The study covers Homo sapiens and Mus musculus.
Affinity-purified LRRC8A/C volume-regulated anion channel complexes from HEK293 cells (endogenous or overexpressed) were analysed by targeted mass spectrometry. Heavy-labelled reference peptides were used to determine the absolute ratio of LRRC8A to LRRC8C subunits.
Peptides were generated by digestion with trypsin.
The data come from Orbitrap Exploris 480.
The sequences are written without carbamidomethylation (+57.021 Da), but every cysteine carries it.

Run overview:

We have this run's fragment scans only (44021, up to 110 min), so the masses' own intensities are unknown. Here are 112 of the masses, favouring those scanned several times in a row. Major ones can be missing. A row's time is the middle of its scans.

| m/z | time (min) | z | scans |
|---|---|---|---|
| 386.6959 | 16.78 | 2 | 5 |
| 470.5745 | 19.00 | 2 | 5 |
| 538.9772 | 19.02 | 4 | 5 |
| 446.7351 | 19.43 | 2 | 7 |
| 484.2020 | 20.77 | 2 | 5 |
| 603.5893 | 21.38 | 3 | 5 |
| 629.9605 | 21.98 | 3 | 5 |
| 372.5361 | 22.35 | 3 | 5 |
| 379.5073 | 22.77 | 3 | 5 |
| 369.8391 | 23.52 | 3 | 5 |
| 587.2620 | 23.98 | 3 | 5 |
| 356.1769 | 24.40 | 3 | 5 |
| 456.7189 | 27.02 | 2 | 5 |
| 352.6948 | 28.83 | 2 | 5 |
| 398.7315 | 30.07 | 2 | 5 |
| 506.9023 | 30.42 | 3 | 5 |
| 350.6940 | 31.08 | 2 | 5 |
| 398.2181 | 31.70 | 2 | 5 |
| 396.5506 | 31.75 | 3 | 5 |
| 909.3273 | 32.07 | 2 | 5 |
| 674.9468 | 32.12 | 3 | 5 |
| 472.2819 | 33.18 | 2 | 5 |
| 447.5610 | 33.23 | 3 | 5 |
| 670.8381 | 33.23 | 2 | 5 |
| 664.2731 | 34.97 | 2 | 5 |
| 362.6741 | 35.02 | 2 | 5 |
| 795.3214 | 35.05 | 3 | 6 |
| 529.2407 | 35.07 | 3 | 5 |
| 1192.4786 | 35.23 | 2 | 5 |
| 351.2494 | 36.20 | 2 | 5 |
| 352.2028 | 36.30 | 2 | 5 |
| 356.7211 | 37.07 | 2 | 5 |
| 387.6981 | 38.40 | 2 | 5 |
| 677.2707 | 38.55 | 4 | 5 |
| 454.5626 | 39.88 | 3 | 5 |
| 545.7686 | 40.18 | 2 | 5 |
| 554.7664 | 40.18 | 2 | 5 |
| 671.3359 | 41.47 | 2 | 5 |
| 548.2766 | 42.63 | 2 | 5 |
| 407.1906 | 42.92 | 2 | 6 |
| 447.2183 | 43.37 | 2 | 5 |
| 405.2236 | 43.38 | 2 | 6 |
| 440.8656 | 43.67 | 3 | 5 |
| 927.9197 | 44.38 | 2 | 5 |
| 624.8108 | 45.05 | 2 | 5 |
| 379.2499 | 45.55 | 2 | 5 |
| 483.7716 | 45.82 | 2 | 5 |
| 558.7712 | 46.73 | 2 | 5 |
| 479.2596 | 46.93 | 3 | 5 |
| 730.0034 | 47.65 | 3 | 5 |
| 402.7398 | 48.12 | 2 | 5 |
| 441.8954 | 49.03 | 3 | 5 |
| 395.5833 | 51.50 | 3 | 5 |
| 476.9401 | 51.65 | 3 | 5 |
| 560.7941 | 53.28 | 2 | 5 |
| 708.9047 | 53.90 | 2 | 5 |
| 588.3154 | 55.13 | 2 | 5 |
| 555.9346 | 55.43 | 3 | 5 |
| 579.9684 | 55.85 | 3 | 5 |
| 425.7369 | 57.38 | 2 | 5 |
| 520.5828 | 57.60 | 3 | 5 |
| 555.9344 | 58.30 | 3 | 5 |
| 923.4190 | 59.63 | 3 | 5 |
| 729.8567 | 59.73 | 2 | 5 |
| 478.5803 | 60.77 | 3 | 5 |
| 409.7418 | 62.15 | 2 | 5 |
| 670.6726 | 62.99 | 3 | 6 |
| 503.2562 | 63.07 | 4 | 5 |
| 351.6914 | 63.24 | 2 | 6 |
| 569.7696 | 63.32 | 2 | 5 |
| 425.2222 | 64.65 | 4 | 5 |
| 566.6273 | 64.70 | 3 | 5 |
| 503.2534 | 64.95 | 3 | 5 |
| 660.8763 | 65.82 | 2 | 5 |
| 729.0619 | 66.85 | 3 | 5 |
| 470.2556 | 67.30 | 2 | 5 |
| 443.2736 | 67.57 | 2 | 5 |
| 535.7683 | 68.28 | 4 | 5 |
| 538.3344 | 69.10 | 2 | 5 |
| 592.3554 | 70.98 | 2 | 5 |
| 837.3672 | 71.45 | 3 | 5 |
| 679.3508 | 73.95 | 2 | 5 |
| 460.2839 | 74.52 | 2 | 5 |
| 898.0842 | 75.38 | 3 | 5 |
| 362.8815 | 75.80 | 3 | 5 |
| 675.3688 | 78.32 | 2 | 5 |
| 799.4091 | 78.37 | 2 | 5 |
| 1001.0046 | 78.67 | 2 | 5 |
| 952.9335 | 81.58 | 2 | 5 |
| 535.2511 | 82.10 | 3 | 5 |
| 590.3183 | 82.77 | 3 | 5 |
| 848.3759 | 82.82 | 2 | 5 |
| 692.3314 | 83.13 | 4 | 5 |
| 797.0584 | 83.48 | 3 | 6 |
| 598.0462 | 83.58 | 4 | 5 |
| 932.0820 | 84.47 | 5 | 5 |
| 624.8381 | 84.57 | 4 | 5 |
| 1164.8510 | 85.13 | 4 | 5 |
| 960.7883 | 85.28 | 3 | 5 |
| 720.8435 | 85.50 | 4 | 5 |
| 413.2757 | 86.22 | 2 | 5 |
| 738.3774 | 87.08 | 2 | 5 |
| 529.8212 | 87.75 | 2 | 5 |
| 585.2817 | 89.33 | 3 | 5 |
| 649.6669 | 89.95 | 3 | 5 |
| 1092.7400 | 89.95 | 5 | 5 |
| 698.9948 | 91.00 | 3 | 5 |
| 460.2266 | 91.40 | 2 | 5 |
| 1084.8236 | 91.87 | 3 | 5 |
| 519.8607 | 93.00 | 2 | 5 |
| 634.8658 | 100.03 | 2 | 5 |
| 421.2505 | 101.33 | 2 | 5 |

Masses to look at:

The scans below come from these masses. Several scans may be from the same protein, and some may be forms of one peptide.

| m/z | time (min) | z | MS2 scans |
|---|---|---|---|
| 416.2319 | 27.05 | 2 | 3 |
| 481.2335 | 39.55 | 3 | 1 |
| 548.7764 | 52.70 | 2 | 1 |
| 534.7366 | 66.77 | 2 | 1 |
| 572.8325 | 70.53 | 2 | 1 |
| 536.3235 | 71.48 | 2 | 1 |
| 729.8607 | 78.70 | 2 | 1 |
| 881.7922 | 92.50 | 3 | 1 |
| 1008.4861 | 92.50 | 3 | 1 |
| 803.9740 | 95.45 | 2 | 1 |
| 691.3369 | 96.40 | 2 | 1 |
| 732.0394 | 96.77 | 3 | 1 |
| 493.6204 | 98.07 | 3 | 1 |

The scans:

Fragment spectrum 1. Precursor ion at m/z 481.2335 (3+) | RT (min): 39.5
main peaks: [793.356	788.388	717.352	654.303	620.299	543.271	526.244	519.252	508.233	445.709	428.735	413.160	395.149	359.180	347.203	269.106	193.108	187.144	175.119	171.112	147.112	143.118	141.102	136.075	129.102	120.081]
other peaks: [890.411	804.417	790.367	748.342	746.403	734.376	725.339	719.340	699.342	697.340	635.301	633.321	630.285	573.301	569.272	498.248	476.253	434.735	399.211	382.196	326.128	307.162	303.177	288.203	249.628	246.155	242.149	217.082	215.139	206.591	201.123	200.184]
Peak labels:
- 175.119: y1 +R
- 246.155: y2 +A
- 347.203: y3 +T
- 519.252: y5 +GD
- 620.299: y6 +T
- 717.352: y7 +P
- 359.180: y7^2+
- 788.388: y8 +A
- 269.106: b2 +HM
- 326.128: b3 +G
- 413.160: b4 +S
- 526.244: b5 +I
- 654.303: b6 +Q
- 725.339: b7 +A
- 699.342: y7-H2O
- 395.149: b4-H2O
- 508.233: b5-H2O
- 498.248: a5
- 697.340: a7
- 201.123: internal SI
- 217.082: internal DT
- 242.149: internal IQ
Suggested sequence: HMGSIQAPTGDTAR
Confidence: 99%
Source protein: HEAT repeat-containing protein 6 (HEATR6, Q6AI08)

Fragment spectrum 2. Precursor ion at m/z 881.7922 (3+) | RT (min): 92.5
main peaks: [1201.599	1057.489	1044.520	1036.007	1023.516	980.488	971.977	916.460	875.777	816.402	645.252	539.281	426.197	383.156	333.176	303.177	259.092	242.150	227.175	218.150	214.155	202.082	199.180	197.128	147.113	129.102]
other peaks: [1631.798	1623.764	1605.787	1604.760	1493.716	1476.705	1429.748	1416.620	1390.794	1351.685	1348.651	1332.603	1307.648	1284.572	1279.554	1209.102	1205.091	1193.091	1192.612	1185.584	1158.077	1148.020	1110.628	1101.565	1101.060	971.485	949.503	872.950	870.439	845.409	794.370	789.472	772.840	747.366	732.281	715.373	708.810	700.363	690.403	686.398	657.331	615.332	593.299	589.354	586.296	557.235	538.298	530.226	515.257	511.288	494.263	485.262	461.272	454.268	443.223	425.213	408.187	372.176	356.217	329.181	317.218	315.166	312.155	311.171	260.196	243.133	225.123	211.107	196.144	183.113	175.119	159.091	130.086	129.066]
Peak labels:
- 175.119: y1 +R
- 303.177: y2 +Q
- 515.257: y4 +PD
- 586.296: y5 +A
- 657.331: y6 +A
- 845.409: y8 +ST
- 1057.489: y10 +PD
- 1185.584: y11 +K
- 593.299: y11^2+
- 1348.651: y12 +Y
- 1476.705: y13 +Q
- 1604.760: y14 +Q
- 1023.516: y19^2+
- 1209.102: y22^2+ +EEL
- 227.175: b2 +LL
- 356.217: b3 +E
- 485.262: b4 +E
- 794.370: y14-NH3^2+
- 199.180: a2
- 329.181: internal LGTG
- 372.176: internal LEE
Suggested sequence: LLEELGTGLIQQYKPDSTAAPDQR
Confidence: 99%
Source protein: HEAT repeat-containing protein 6 (HEATR6, Q6AI08)

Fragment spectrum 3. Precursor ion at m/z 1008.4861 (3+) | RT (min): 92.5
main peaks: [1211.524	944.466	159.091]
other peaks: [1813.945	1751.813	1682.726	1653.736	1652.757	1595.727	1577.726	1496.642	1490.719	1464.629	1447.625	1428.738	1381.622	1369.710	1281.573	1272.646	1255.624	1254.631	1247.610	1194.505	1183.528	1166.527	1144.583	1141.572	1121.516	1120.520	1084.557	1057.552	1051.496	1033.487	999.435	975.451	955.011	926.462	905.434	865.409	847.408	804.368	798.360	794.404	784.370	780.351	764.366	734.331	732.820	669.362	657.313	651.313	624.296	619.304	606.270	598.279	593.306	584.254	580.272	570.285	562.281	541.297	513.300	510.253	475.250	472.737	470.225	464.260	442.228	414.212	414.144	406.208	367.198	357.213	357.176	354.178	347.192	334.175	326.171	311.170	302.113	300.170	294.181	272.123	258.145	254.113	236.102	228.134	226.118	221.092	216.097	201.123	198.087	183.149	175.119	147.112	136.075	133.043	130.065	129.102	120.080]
Peak labels:
- 147.112: y1 +K
- 347.192: y3 +AE
- 475.250: y5 +GA
- 562.281: y6 +S
- 619.304: y7 +G
- 734.331: y8 +D
- 847.408: y9 +L
- 944.466: y10 +P
- 472.737: y10^2+
- 1057.552: y11 +L
- 1144.583: y12 +S
- 1272.646: y13 +Q
- 1428.738: y15 +GV
- 464.260: b4
- 593.306: b5 +E
- 764.366: b7 +GN
- 865.409: b8 +T
- 1051.496: b9 +W
- 1211.524: b10 +C
- 606.270: b10^2+
- 1595.727: b14
- 798.360: b14^2+
- 1652.757: b15 +G
- 1751.813: b16 +V
- 129.102: y1-H2O
- 258.145: y2-H2O
- 926.462: y10-H2O
- 1254.631: y13-H2O
- 1255.624: y13-NH3
- 1033.487: b9-H2O
- 1194.505: b10-NH3
- 1464.629: b13-H2O
- 732.820: b13-H2O^2+
- 1577.726: b14-H2O
- 975.451: b18-NH3^2+
- 1183.528: a10
- 198.087: internal NT-H2O
- 201.123: internal SL
- 216.097: internal NT
- 228.134: internal NL
- 254.113: internal PSS-H2O
- 272.123: internal PSS
- 326.171: internal PLD
- 357.213: internal SLGV
- 442.228: internal PSSLG
- 470.225: internal PLDGS
- 541.297: internal PSSLGV
- 133.043: imm C(cam)
- 159.091: imm W
Suggested sequence: VNLHEGNTWCPSSLGVQSLPLDGSGAAEK
Confidence: 99%
Source protein: HEAT repeat-containing protein 6 (HEATR6, Q6AI08)

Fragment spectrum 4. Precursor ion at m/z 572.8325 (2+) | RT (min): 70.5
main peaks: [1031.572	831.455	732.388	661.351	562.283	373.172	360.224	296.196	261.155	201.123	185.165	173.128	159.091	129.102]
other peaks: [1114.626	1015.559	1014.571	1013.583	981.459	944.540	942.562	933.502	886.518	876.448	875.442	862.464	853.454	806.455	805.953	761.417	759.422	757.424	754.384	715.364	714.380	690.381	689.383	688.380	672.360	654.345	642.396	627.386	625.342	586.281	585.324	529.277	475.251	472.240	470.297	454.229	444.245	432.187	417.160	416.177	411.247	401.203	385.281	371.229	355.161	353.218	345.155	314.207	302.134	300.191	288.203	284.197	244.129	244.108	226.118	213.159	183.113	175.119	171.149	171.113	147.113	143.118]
Peak labels:
- 147.113: y1 +K
- 261.155: y2 +N
- 360.224: y3 +V
- 475.251: y4 +D
- 562.283: y5 +S
- 661.351: y6 +V
- 732.388: y7 +A
- 831.455: y8 +V
- 944.540: y9 +L
- 1031.572: y10 +S
- 201.123: b2 +IS
- 314.207: b3 +L
- 129.102: y1-H2O
- 244.129: y2-NH3
- 714.380: y7-H2O
- 715.364: y7-NH3
- 183.113: b2-H2O
- 296.196: b3-H2O
- 173.128: a2
- 143.118: internal VA-CO
- 171.113: internal VA
- 185.165: internal LV-CO
- 213.159: internal LV
- 284.197: internal LVA
- 300.191: internal SLV
- 302.134: internal VSD
- 371.229: internal SLVA
- 373.172: internal AVSD
- 401.203: internal VSDV
- 416.177: internal SDVN
Suggested sequence: ISLVAVSDVNK
Confidence: 99%
Source protein: Protein arginine N-methyltransferase 3 (PRMT3, O60678)

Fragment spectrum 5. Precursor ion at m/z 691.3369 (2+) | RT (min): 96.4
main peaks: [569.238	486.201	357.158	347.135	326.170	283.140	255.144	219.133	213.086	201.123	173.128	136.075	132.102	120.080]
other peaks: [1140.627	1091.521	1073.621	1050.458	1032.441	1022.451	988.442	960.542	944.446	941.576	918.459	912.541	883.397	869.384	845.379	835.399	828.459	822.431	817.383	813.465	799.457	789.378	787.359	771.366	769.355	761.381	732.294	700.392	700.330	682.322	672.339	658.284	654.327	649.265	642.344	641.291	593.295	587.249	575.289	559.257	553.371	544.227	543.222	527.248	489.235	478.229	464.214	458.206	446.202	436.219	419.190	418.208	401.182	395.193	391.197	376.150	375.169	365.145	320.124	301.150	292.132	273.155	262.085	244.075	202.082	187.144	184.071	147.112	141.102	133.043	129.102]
Peak labels:
- 132.102: y1 +L
- 219.133: y2 +S
- 593.295: y5 +CTI
- 918.459: y8 +PDI
- 202.082: b3 +GGS
- 301.150: b4 +V
- 464.214: b5 +Y
- 789.378: b8 +PDI
- 1050.458: b10 +CT
- 201.123: y2-H2O
- 575.289: y5-H2O
- 184.071: b3-H2O
- 283.140: b4-H2O
- 446.202: b5-H2O
- 658.284: b7-H2O
- 771.366: b8-H2O
- 1032.441: b10-H2O
- 273.155: a4
- 436.219: a5
- 761.381: a8
- 326.170: internal PDI
- 357.158: internal ICT-H2O
- 375.169: internal ICT
- 376.150: internal YPD
- 486.201: internal PDIC
- 489.235: internal YPDI
- 587.249: internal PDICT
- 700.330: internal PDICTI
- 133.043: imm C(cam)
- 136.075: imm Y
Suggested sequence: GGSVYPDICTISL
Confidence: 99%
Source protein: Protein arginine N-methyltransferase 3 (PRMT3, O60678)

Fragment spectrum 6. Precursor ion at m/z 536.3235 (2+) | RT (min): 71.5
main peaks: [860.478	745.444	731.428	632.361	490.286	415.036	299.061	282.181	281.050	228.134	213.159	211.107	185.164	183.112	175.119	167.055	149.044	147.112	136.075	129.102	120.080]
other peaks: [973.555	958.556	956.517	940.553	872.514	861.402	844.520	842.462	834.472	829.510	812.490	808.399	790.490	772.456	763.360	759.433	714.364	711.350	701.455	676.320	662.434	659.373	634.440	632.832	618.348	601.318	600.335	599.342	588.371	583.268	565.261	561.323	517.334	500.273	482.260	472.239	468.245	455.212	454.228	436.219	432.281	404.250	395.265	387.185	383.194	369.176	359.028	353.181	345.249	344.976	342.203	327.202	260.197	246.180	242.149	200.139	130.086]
Peak labels:
- 147.112: y1 +K
- 246.180: y2 +V
- 345.249: y3 +V
- 432.281: y4 +S
- 561.323: y5 +E
- 632.361: y6 +A
- 745.444: y7 +I
- 844.520: y8 +V
- 958.556: y9 +N
- 228.134: b2 +LN
- 327.202: b3 +V
- 129.102: y1-H2O
- 130.086: y1-NH3
- 940.553: y9-H2O
- 211.107: b2-NH3
- 200.139: a2
- 387.185: internal AESV
Suggested sequence: LNVIAESVVK
Confidence: 99%
Source protein: Polyphosphoinositide phosphatase (FIG4, Q92562)

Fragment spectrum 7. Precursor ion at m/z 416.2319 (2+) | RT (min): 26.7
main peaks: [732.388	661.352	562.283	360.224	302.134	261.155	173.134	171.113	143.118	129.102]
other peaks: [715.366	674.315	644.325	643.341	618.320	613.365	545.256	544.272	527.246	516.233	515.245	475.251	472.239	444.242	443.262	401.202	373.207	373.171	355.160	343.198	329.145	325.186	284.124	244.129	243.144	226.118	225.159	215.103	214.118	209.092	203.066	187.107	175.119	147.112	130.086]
Relative to scan 4, the neutral mass is about 313.20 Da lighter. Recurring here: scan 4's y1, y2, y3, y4, y5, y6 and y7.
Peak labels:
- 147.112: y1 +K
- 261.155: y2 +N
- 360.224: y3 +V
- 475.251: y4 +D
- 562.283: y5 +S
- 661.352: y6 +V
- 732.388: y7 +A
- 171.113: b2 +VA
- 472.239: b5 +VSD
- 129.102: y1-H2O
- 130.086: y1-NH3
- 243.144: y2-H2O
- 244.129: y2-NH3
- 343.198: y3-NH3
- 544.272: y5-H2O
- 545.256: y5-NH3
- 643.341: y6-H2O
- 644.325: y6-NH3
- 715.366: y7-NH3
- 143.118: a2
- 444.242: a5
- 187.107: internal VS
- 203.066: internal SD
- 214.118: internal VN
- 215.103: internal DV
- 284.124: internal VSD-H2O
- 302.134: internal VSD
- 329.145: internal DVN
- 373.171: internal AVSD
- 401.202: internal VSDV
Suggested sequence: VAVSDVNK
Confidence: 99%
Source protein: Protein arginine N-methyltransferase 3 (PRMT3, O60678)

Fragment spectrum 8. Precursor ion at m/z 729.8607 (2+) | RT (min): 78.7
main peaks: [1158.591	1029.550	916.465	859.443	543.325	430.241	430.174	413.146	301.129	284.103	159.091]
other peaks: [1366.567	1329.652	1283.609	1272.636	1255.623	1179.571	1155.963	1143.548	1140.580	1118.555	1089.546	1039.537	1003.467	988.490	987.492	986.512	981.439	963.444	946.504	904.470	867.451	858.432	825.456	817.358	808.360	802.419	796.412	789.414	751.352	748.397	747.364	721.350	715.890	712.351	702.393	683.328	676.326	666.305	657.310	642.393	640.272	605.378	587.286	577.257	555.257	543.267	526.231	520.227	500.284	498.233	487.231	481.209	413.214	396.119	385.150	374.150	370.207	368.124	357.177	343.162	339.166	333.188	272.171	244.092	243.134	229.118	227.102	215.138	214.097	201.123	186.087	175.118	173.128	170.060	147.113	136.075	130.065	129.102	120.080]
Peak labels:
- 175.118: y1 +R
- 333.188: y3 +TG
- 430.241: y4 +P
- 543.325: y5 +I
- 642.393: y6 +V
- 802.419: y7 +C
- 859.443: y8 +G
- 916.465: y9 +G
- 1029.550: y10 +L
- 1158.591: y11 +E
- 1272.636: y12 +N
- 301.129: b2 +WN
- 430.174: b3 +E
- 413.214: y4-NH3
- 1140.580: y11-H2O
- 284.103: b2-NH3
- 413.146: b3-NH3
- 526.231: b4-NH3
- 640.272: b6-NH3
- 721.350: p-NH3^2+
- 215.138: internal EL-CO
- 243.134: internal EL
- 244.092: internal NE
- 339.166: internal NEL-H2O
- 357.177: internal NEL
- 374.150: internal GGCV
- 159.091: imm W
Suggested sequence: WNELGGCVIPTGR
Confidence: 99%
Source protein: Polyphosphoinositide phosphatase (FIG4, Q92562)

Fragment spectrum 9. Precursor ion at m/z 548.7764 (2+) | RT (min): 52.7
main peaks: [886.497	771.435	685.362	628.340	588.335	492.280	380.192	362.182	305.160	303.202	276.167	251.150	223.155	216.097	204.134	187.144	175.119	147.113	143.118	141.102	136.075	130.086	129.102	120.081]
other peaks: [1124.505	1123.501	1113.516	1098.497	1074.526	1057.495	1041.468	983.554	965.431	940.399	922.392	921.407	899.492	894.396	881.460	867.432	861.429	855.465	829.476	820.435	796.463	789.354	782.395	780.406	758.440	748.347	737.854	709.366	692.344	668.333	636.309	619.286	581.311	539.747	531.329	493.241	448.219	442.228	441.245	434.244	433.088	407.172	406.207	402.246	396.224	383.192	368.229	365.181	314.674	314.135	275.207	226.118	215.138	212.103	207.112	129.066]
Peak labels:
- 147.113: y1 +K
- 204.134: y2 +G
- 303.202: y3 +V
- 434.244: y4 +M
- 581.311: y5 +F
- 709.366: y6 +Q
- 780.406: y7 +A
- 881.460: y8 +T
- 216.097: b2 +TN
- 129.102: y1-H2O
- 130.086: y1-NH3
- 692.344: y6-NH3
- 120.081: imm F
Suggested sequence: TNTAQFMVGK
Confidence: 99%
Source protein: Polyphosphoinositide phosphatase (FIG4, Q92562)

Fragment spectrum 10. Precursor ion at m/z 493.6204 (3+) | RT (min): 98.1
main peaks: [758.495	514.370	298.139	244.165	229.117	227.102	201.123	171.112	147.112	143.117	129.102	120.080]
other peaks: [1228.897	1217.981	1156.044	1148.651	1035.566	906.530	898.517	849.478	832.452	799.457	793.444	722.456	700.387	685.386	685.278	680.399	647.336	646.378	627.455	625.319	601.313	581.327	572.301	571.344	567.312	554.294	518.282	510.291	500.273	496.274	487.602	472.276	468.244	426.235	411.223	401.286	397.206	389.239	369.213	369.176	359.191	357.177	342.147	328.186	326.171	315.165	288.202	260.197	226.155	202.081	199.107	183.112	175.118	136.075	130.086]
Peak labels:
- 147.112: y1 +K
- 244.165: y2 +P
- 359.191: y3 +D
- 472.276: y4 +L
- 571.344: y5 +V
- 700.387: y6 +E
- 799.457: y7 +V
- 898.517: y8 +V
- 171.112: b2 +AV
- 510.291: b5 +IPE
- 581.327: b6 +A
- 680.399: b7 +V
- 129.102: y1-H2O
- 130.086: y1-NH3
- 226.155: y2-H2O
- 143.117: a2
- 298.139: internal PEA
- 326.171: internal LDP
- 328.186: internal VVE
- 397.206: internal PEAV
- 411.223: internal IPEA
- 496.274: internal PEAVV
- 625.319: internal PEAVVE
Suggested sequence: AVIPEAVVEVLDPK
Confidence: 99%
Source protein: Protein arginine N-methyltransferase 3 (PRMT3, O60678)

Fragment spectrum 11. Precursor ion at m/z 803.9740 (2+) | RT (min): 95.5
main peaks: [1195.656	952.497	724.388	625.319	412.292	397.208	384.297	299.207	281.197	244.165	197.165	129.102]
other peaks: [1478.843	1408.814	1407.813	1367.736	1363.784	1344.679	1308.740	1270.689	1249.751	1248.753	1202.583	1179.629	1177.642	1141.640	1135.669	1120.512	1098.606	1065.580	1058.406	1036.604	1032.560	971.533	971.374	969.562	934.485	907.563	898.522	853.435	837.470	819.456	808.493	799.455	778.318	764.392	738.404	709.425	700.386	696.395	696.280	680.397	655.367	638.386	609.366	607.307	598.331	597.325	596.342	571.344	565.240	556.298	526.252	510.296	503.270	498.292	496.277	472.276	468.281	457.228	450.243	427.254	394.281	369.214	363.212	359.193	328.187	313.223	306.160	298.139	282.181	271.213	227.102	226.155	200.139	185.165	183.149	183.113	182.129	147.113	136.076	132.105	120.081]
Compared with scan 10, the neutral mass is about 128.09 Da heavier. Recurring here: that scan's y1, y2, y3, y4, y5, y6, y7 and y8. Shifted by that mass: that scan's b2 to 299.207 (b3 here), b5 to 638.386 (b6 here), b6 to 709.425 (b7 here), b7 to 808.493 (b8 here).
Peak labels:
- 147.113: y1 +K
- 244.165: y2 +P
- 359.193: y3 +D
- 472.276: y4 +L
- 571.344: y5 +V
- 700.386: y6 +E
- 799.455: y7 +V
- 898.522: y8 +V
- 969.562: y9 +A
- 1098.606: y10 +E
- 1195.656: y11 +P
- 598.331: y11^2+
- 1308.740: y12 +I
- 1407.813: y13 +V
- 1478.843: y14 +A
- 200.139: b2 +KA
- 299.207: b3 +V
- 412.292: b4 +I
- 638.386: b6 +PE
- 709.425: b7 +A
- 808.493: b8 +V
- 907.563: b9 +V
- 1036.604: b10 +E
- 1135.669: b11 +V
- 1248.753: b12 +L
- 1363.784: b13 +D
- 129.102: y1-H2O
- 226.155: y2-H2O
- 1177.642: y11-H2O
- 182.129: b2-H2O
- 183.113: b2-NH3
- 281.197: b3-H2O
- 282.181: b3-NH3
- 394.281: b4-H2O
- 510.296: b10-NH3^2+
- 271.213: a3
- 384.297: a4
- 227.102: internal PE
- 298.139: internal PEA
- 328.187: internal VVE
- 397.208: internal PEAV
- 427.254: internal VVEV
- 457.228: internal EVLD
- 496.277: internal PEAVV
- 625.319: internal PEAVVE
- 1249.751: b12 isotope
- 1408.814: y13 isotope
Suggested sequence: KAVIPEAVVEVLDPK
Confidence: 99%
Source protein: Protein arginine N-methyltransferase 3 (PRMT3, O60678)

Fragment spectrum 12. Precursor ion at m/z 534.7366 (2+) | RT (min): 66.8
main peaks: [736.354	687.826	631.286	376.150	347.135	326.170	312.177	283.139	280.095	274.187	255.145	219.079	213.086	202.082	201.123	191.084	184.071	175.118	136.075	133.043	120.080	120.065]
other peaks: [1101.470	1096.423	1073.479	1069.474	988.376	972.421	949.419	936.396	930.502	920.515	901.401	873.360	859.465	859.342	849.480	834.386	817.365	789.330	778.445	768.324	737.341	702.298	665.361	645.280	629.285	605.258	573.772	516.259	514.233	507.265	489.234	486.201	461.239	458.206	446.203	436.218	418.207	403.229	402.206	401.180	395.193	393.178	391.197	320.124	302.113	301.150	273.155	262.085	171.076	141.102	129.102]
Relative to scan 5, this peptide measures about 313.20 Da lighter. Recurring here: scan 5's b3 and b4. Shifted by that mass: that scan's y5 to 280.095 (y2 here), y8 to 605.258 (y5 here).
Peak labels:
- 120.065: y1 +T
- 280.095: y2 +C
- 393.178: y3 +I
- 605.258: y5 +PD
- 768.324: y6 +Y
- 202.082: b3 +GGS
- 301.150: b4 +V
- 262.085: y2-H2O
- 184.071: b3-H2O
- 283.139: b4-H2O
- 446.203: b5-H2O
- 273.155: a4
- 326.170: internal PDI
- 376.150: internal YPD
- 486.201: internal PDIC
- 489.234: internal YPDI
- 133.043: imm C(cam)
- 136.075: imm Y
Suggested sequence: GGSVYPDICT
Confidence: 99%
Source protein: Protein arginine N-methyltransferase 3 (PRMT3, O60678)

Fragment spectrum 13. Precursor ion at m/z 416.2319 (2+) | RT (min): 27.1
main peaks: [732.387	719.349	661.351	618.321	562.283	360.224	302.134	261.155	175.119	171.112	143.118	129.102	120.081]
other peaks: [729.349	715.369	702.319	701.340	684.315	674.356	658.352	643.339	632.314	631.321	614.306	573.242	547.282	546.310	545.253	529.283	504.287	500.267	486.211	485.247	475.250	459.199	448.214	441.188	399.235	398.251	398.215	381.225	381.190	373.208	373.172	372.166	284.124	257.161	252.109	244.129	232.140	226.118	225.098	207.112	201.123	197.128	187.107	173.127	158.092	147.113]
Same precursor as scan 7 and at about the same time. The peaks in common include that scan's b2, y1, y2, y3, y4, y5, y6 and y7.
Peak labels:
- 147.113: y1 +K
- 261.155: y2 +N
- 360.224: y3 +V
- 475.250: y4 +D
- 562.283: y5 +S
- 661.351: y6 +V
- 732.387: y7 +A
- 171.112: b2 +VA
- 129.102: y1-H2O
- 244.129: y2-NH3
- 545.253: y5-NH3
- 643.339: y6-H2O
- 143.118: a2
- 187.107: internal VS
- 284.124: internal VSD-H2O
- 302.134: internal VSD
- 373.172: internal AVSD
Suggested sequence: VAVSDVNK
Confidence: 99%
Source protein: Protein arginine N-methyltransferase 3 (PRMT3, O60678)

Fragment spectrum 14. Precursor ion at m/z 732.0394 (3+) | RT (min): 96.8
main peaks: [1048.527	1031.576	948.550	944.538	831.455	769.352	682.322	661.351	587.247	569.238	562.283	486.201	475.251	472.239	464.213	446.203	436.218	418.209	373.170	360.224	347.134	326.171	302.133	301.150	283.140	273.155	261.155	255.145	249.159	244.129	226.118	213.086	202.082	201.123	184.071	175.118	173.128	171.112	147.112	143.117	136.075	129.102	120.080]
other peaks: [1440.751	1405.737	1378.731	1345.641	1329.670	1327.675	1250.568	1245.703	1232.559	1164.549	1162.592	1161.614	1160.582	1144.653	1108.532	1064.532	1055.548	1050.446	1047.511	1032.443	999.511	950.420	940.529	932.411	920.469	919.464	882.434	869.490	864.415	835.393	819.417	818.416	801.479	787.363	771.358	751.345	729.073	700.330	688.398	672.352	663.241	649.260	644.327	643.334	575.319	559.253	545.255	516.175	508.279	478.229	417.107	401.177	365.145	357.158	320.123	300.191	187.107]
Compared with scan 5, the neutral mass is about 812.44 Da heavier. The peaks in common include scan 5's b3, b4, b5 and b10. Moved by the same mass: scan 5's y1 to 944.538 (y9 here), y2 to 1031.576 (y10 here), y5 to 1405.737 (y13 here).
Peak labels:
- 147.112: y1 +K
- 261.155: y2 +N
- 360.224: y3 +V
- 475.251: y4 +D
- 562.283: y5 +S
- 661.351: y6 +V
- 831.455: y8 +VA
- 944.538: y9 +L
- 1031.576: y10 +S
- 1144.653: y11 +I
- 1245.703: y12 +T
- 1405.737: y13 +C
- 202.082: b3 +GGS
- 301.150: b4 +V
- 464.213: b5 +Y
- 1050.446: b10
- 1250.568: b12 +IS
- 129.102: y1-H2O
- 244.129: y2-NH3
- 545.255: y5-NH3
- 643.334: y6-H2O
- 644.327: y6-NH3
- 184.071: b3-H2O
- 283.140: b4-H2O
- 446.203: b5-H2O
- 1032.443: b10-H2O
- 1232.559: b12-H2O
- 1345.641: b13-H2O
- 273.155: a4
- 436.218: a5
- 143.117: internal VA-CO
- 171.112: internal VA
- 173.128: internal IS-CO
- 187.107: internal SV
- 201.123: internal IS
- 213.086: internal PD
- 300.191: internal SLV
- 302.133: internal VSD
- 326.171: internal PDI
- 373.170: internal AVSD
- 486.201: internal PDIC
- 587.247: internal PDICT
- 700.330: internal PDICTI
- 136.075: imm Y
Suggested sequence: GGSVYPDICTISLVAVSDVNK
Confidence: 99%
Source protein: Protein arginine N-methyltransferase 3 (PRMT3, O60678)

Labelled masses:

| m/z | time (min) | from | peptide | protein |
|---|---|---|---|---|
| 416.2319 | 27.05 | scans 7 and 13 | VAVSDVNK | PRMT3 |
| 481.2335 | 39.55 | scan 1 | HMGSIQAPTGDTAR | HEATR6 |
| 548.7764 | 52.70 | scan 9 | TNTAQFMVGK | FIG4 |
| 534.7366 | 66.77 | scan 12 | GGSVYPDICT | PRMT3 |
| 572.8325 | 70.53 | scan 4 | ISLVAVSDVNK | PRMT3 |
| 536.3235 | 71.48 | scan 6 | LNVIAESVVK | FIG4 |
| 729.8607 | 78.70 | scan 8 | WNELGGCVIPTGR | FIG4 |
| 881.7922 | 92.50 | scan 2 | LLEELGTGLIQQYKPDSTAAPDQR | HEATR6 |
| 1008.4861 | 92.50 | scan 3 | VNLHEGNTWCPSSLGVQSLPLDGSGAAEK | HEATR6 |
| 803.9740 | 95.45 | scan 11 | KAVIPEAVVEVLDPK | PRMT3 |
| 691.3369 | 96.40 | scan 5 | GGSVYPDICTISL | PRMT3 |
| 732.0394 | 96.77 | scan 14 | GGSVYPDICTISLVAVSDVNK | PRMT3 |
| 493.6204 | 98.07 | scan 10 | AVIPEAVVEVLDPK | PRMT3 |

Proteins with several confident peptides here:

- Scans 1, 2 and 3: 3 peptides of HEAT repeat-containing protein 6 (HEATR6, Q6AI08). These scans cover residues 351-379, 735-758 and 1138-1151 of its 1181 residues.
- Scans 4, 5, 7, 10, 11, 12, 13 and 14: 7 peptides of Protein arginine N-methyltransferase 3 (PRMT3, O60678). These scans cover residues 355-375 and 396-410 of its 531 residues.
- Scans 6, 8 and 9: 3 peptides of Polyphosphoinositide phosphatase (FIG4, Q92562). These scans cover residues 433-442, 464-476 and 493-502 of its 907 residues.